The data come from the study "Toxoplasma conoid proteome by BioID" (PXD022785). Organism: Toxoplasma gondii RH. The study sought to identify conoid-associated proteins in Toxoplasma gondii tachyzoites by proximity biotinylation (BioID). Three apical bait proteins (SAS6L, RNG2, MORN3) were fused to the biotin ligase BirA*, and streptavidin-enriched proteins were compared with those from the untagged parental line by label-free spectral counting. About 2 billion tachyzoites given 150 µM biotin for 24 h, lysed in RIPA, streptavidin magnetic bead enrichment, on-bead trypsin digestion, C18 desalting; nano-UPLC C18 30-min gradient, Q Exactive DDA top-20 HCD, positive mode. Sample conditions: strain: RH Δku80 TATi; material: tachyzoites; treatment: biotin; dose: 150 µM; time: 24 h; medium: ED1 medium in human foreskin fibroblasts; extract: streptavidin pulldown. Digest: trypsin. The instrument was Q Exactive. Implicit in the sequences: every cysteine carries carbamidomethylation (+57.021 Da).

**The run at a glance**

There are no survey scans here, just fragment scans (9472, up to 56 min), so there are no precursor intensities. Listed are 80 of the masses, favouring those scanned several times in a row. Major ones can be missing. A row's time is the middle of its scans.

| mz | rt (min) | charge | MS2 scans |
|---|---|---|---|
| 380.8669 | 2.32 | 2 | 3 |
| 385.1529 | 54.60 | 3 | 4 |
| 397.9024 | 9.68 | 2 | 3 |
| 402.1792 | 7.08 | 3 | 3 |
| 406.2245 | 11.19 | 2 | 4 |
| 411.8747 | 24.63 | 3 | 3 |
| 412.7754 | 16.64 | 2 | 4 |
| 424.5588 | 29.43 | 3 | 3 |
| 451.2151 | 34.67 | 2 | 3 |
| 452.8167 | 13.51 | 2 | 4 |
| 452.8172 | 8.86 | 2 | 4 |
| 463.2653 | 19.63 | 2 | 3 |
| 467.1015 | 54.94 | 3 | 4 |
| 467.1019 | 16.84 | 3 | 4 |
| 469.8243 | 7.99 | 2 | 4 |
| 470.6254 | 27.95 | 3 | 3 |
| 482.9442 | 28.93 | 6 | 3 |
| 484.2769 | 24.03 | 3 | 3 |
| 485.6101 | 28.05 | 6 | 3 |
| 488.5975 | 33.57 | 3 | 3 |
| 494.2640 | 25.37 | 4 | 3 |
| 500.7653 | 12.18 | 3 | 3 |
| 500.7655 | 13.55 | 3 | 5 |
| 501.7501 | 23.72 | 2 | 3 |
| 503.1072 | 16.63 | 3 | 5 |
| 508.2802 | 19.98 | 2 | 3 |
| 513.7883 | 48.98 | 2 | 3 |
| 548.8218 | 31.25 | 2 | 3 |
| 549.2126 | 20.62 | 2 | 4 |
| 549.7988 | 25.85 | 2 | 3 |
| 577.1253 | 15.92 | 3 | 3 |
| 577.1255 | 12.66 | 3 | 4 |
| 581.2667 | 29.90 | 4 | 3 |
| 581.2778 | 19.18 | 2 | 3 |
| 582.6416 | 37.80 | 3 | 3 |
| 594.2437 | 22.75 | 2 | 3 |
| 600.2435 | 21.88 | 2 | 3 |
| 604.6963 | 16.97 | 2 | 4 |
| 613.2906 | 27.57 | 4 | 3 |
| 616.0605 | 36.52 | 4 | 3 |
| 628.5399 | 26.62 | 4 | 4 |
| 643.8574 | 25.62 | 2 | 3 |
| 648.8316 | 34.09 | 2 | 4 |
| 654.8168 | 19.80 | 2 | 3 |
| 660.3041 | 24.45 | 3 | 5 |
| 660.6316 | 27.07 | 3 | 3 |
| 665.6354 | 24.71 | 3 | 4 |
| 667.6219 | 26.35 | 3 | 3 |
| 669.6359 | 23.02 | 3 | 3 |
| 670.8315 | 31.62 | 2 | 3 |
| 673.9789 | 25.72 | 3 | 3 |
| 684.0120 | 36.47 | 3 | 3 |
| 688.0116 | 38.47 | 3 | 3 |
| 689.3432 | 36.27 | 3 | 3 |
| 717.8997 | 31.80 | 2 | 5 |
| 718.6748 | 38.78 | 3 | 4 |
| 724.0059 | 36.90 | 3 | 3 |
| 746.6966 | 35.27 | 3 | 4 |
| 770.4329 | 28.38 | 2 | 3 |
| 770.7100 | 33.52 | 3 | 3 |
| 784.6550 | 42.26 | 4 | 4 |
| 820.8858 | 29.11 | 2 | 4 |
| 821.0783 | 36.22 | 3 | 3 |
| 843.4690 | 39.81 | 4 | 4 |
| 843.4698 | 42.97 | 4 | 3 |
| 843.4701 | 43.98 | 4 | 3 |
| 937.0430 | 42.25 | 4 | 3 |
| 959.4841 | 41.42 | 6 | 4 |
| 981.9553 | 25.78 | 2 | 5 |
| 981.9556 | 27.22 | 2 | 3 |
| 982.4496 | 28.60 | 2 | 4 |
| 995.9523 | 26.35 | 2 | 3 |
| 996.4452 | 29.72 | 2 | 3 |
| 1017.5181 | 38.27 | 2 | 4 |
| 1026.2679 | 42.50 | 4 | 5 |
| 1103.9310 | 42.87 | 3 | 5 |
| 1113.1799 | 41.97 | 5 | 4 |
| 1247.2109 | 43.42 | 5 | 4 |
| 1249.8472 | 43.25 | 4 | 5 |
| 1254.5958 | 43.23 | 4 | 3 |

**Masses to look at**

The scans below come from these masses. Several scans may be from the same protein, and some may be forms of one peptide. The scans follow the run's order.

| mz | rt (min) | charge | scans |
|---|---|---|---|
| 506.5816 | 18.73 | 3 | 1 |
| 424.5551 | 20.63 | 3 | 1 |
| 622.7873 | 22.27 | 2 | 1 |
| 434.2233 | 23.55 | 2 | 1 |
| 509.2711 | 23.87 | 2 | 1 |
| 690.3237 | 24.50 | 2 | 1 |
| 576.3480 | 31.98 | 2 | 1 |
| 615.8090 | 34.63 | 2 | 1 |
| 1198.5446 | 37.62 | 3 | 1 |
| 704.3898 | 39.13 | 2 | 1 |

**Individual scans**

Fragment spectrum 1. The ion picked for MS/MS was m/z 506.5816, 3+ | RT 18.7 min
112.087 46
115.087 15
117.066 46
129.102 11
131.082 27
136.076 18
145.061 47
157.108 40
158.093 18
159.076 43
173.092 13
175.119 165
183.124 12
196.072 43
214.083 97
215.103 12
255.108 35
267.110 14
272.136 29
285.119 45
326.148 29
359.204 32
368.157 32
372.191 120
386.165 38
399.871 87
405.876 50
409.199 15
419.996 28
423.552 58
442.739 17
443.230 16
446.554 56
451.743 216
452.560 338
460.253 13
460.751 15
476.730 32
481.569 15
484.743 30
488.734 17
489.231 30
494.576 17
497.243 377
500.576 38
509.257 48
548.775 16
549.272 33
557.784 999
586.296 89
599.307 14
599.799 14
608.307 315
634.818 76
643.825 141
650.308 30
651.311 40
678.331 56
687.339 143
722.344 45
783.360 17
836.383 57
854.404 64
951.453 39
Ranking:
1. GSSATPDQTGTRPSR, very strong
Explained peaks: 112.087 is imm R-NH3; 117.066 is a2; 131.082 is internal SA-CO; 145.061 is b2; 157.108 is y1-H2O; 158.093 is y1-NH3; 159.076 is internal SA; 173.092 is internal AT; 175.119 is y1; 214.083 is b3-H2O; 285.119 is b4-H2O; 359.204 is y3; 386.165 is b5-H2O; 442.739 is y8-H2O²⁺; 443.230 is y8-NH3²⁺; 451.743 is y8²⁺; 500.576 is precursor-H2O³⁺; 509.257 is y9²⁺; 548.775 is y10-H2O²⁺; 549.272 is y10-NH3²⁺; 557.784 is y10²⁺; 599.307 is y11-H2O²⁺; 599.799 is y11-NH3²⁺; 608.307 is y11²⁺; 634.818 is y12-H2O²⁺; 643.825 is y12²⁺; 678.331 is y13-H2O²⁺; 687.339 is y13²⁺; 722.344 is y14-NH3²⁺

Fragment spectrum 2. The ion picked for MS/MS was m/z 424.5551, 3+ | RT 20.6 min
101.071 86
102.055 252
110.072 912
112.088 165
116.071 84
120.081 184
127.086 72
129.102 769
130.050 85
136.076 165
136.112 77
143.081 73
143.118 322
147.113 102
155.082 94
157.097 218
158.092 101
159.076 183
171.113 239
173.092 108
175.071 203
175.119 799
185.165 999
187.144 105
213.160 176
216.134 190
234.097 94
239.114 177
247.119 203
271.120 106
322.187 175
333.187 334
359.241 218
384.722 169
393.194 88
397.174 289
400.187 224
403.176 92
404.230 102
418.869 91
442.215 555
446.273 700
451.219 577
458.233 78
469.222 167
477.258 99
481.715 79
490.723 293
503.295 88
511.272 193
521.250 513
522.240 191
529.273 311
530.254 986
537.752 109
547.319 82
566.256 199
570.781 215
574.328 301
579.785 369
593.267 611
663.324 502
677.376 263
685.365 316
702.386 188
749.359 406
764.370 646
Ranking:
1. LVGTHTCVAGTR, very strong
Explained peaks: 110.072 is imm H; 112.088 is imm R-NH3; 129.102 is internal VG-CO; 143.118 is internal VA-CO; 157.097 is internal VG; 158.092 is y1-NH3; 159.076 is internal GT; 171.113 is internal VA; 175.119 is y1; 185.165 is a2; 213.160 is b2; 239.114 is internal TH; 333.187 is y3; 404.230 is y4; 442.215 is y8-H2O²⁺; 451.219 is y8²⁺; 503.295 is y5; 521.250 is y10-H2O²⁺; 530.254 is y10²⁺; 570.781 is y11-H2O²⁺; 579.785 is y11²⁺; 663.324 is y6; 764.370 is y7
Probably co-isolated: SKTPGPGAQSALR (3+), giving 216.134 is b2; 359.241 is y3; 446.273 is y4; 574.328 is y5; 702.386 is y7

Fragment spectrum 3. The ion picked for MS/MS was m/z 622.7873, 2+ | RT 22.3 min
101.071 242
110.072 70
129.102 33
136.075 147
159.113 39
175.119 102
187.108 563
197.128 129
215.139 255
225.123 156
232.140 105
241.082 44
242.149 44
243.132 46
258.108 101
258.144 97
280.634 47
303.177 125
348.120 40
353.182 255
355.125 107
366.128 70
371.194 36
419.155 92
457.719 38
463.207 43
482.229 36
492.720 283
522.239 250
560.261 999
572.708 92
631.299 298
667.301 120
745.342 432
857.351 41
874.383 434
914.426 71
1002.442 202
Ranking:
1. ELQENAPCAGR, very strong
Explained peaks: 101.071 is imm Q; 175.119 is y1; 215.139 is a2; 225.123 is b2-H2O; 232.140 is y2; 242.149 is internal LQ; 243.132 is b2; 258.108 is internal QE; 280.634 is y5²⁺; 303.177 is y3; 353.182 is b3-H2O; 371.194 is b3; 463.207 is y4; 482.229 is b4-H2O; 492.720 is y9-H2O²⁺; 560.261 is y5; 631.299 is y6; 667.301 is b6-H2O; 745.342 is y7; 857.351 is y8-NH3; 874.383 is y8; 1002.442 is y9

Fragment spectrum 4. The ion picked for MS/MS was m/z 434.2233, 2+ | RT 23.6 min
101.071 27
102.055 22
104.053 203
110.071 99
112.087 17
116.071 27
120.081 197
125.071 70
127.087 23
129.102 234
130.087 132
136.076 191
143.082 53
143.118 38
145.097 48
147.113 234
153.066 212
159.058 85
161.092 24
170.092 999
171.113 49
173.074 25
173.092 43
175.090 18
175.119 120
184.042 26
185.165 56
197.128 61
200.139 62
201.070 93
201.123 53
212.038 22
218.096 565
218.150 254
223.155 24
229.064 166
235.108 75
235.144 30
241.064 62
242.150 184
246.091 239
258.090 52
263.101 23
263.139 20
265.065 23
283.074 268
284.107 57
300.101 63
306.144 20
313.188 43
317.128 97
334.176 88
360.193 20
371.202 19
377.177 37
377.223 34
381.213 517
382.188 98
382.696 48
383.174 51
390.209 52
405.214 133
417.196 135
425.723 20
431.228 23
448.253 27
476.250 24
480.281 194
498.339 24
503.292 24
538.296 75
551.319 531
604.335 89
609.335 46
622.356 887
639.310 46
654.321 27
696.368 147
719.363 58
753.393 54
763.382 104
Ranking:
1. NMAAVYAK, very strong
Explained peaks: 104.053 is imm M; 129.102 is y1-H2O; 130.087 is y1-NH3; 136.076 is imm Y; 143.082 is internal AA; 143.118 is internal AV-CO; 147.113 is y1; 171.113 is internal AV; 200.139 is y2-H2O; 201.123 is y2-NH3; 218.096 is a2; 218.150 is y2; 229.064 is b2-NH3; 235.108 is internal YA; 235.144 is internal VY-CO; 242.150 is internal AAV; 246.091 is b2; 263.139 is internal VY; 300.101 is b3-NH3; 317.128 is b3; 334.176 is internal AVY; 381.213 is y3; 405.214 is internal AAVY; 480.281 is y4; 551.319 is y5; 622.356 is y6; 753.393 is y7

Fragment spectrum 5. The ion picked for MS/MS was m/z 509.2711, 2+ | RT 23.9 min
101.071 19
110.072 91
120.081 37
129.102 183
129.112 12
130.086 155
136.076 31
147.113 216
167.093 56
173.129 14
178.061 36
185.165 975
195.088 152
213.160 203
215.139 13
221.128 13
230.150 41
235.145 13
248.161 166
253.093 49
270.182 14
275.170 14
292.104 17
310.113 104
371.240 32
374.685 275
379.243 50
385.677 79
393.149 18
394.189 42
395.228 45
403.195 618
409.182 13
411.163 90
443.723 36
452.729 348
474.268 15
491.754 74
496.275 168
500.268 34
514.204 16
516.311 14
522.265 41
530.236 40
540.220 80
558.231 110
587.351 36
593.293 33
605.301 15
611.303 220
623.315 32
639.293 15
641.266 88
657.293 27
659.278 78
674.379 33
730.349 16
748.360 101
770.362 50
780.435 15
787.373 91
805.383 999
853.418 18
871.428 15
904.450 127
Ranking:
1. VLGEHFTSK, weak
2. VLGHEFTSK, very weak
3. LVGEHFTSK, very weak
Two adjacent residues could be the other way round.
Explained peaks under the best match: 110.072 is imm H; 120.081 is imm F; 129.102 is y1-H2O; 130.086 is y1-NH3; 147.113 is y1; 185.165 is a2; 213.160 is b2; 270.182 is b3; 374.685 is y6²⁺; 394.189 is y7-H2O²⁺; 403.195 is y7²⁺; 500.268 is precursor-H2O²⁺; 730.349 is y6-H2O; 748.360 is y6; 787.373 is y7-H2O; 805.383 is y7; 853.418 is b8-H2O; 871.428 is b8

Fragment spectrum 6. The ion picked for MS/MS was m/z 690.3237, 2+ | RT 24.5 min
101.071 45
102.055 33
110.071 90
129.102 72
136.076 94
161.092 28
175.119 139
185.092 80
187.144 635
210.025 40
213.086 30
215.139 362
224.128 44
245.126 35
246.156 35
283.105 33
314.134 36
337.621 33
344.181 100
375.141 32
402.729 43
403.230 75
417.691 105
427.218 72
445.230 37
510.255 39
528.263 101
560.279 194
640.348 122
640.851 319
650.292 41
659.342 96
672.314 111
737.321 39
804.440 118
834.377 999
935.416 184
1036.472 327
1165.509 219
Ranking:
1. TLETTPSSEVCR, very strong
Explained peaks: 102.055 is imm E; 175.119 is y1; 185.092 is internal PS; 187.144 is a2; 215.139 is b2; 344.181 is b3; 417.691 is y7²⁺; 427.218 is b4-H2O; 445.230 is b4; 528.263 is b5-H2O; 650.292 is y5; 737.321 is y6; 834.377 is y7; 935.416 is y8; 1036.472 is y9; 1165.509 is y10

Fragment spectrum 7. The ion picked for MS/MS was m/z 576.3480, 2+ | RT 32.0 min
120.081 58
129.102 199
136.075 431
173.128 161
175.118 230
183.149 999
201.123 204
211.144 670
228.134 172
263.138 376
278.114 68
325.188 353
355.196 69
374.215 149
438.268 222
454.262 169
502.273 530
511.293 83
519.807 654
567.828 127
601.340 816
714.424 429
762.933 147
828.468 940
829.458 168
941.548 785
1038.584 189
Ranking:
1. LPLNLVQAQR, very strong
Explained peaks: 175.118 is y1; 183.149 is a2; 211.144 is b2; 228.134 is internal LN; 325.188 is internal PLN; 374.215 is y3; 438.268 is b4; 502.273 is y4; 511.293 is y9-NH3²⁺; 519.807 is y9²⁺; 567.828 is precursor-NH3²⁺; 601.340 is y5; 714.424 is y6; 828.468 is y7; 941.548 is y8

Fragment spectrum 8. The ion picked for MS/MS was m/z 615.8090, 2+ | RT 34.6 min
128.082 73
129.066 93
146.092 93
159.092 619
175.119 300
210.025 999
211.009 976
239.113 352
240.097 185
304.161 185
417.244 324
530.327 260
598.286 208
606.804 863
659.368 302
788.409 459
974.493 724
Ranking:
1. QQWEELLER, very strong
Explained peaks: 159.092 is imm W; 175.119 is y1; 239.113 is b2-H2O; 240.097 is b2-NH3; 304.161 is y2; 417.244 is y3; 530.327 is y4; 606.804 is precursor-H2O²⁺; 659.368 is y5; 788.409 is y6; 974.493 is y7

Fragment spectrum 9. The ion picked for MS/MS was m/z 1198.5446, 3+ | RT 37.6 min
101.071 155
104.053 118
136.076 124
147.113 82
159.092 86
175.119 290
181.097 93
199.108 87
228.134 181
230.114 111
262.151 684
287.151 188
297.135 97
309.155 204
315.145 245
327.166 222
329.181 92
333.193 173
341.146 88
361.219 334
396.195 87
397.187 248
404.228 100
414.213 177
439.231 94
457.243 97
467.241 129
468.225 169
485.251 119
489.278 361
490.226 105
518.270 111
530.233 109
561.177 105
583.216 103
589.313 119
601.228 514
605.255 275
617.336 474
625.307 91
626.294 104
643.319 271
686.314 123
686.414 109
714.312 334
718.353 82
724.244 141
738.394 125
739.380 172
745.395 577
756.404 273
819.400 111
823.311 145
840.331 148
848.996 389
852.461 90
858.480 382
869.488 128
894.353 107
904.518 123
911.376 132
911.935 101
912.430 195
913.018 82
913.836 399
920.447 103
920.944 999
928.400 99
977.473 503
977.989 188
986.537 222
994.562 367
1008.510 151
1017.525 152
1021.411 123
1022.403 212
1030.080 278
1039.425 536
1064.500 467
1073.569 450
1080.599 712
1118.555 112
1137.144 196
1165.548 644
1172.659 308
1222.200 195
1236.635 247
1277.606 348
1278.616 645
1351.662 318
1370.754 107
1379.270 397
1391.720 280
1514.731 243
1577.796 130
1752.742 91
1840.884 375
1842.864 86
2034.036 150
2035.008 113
Ranking: unassigned

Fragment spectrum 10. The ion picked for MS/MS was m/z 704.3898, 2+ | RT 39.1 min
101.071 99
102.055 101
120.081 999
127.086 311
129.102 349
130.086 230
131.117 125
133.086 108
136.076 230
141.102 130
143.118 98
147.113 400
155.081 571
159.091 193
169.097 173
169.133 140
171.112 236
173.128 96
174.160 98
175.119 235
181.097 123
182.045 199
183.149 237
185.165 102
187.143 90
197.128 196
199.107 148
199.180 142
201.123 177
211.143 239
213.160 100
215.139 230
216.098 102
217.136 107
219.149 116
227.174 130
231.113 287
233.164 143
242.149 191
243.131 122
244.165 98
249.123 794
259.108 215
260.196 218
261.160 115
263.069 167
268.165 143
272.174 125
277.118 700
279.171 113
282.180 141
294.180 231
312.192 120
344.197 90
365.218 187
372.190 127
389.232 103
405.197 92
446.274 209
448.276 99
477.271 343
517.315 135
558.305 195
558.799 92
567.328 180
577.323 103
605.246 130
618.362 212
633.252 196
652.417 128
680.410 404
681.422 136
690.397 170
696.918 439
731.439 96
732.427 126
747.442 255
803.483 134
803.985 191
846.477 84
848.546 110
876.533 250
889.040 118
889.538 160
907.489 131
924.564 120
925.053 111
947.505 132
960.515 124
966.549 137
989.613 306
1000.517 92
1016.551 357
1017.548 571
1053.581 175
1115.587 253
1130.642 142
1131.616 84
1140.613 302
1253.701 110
Ranking:
1. GPLSSYLIELTSK, very strong
Explained peaks: 102.055 is imm E; 127.086 is a2; 129.102 is y1-H2O; 130.086 is y1-NH3; 136.076 is imm Y; 147.113 is y1; 155.081 is b2; 268.165 is b3; 448.276 is y4; 577.323 is y5; 690.397 is y6; 803.483 is y7; 966.549 is y8; 1053.581 is y9; 1140.613 is y10; 1253.701 is y11

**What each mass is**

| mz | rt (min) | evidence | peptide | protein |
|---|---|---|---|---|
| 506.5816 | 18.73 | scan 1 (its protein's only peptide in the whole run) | GSSATPDQTGTRPSR | EF hand domain-containing protein (A0A125YVX3) (rests on one peptide) |
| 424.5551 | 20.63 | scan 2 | LVGTHTCVAGTR | TGRH88_015880 |
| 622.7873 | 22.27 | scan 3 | ELQENAPCAGR | TGRH88_015880 |
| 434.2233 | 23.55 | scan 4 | NMAAVYAK | 6-phosphogluconate dehydrogenase, decarboxylating (B9Q3G7) |
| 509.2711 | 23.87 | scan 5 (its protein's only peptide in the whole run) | VLGEHFTSK (only a guess) | U5 small nuclear ribonucleoprotein, putative (A0A0F7UWW2), if the peptide is right (rests on one peptide) |
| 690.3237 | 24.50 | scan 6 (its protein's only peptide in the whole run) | TLETTPSSEVCR | Oxidoreductase (V4ZHD6) (rests on one peptide) |
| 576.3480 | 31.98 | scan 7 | LPLNLVQAQR | 6-phosphogluconate dehydrogenase, decarboxylating (B9Q3G7) |
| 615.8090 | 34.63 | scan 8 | QQWEELLER | Eukaryotic translation initiation factor 3 subunit M (B9PQ71) |
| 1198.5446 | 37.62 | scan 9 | unassigned | - |
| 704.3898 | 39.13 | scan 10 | GPLSSYLIELTSK | 6-phosphogluconate dehydrogenase, decarboxylating (B9Q3G7) |

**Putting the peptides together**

- Scans 2 and 3: 2 peptides of Cysteine repeat modular protein B (TGRH88_015880, A0A7J6KC99). These scans cover residues 2546-2557 and 6270-6280 of its 7603 residues.
- Scans 4, 7 and 10: 3 peptides of 6-phosphogluconate dehydrogenase, decarboxylating (BN1205_069740, B9Q3G7). These scans cover residues 244-256, 318-325 and 470-479 of its 505 residues.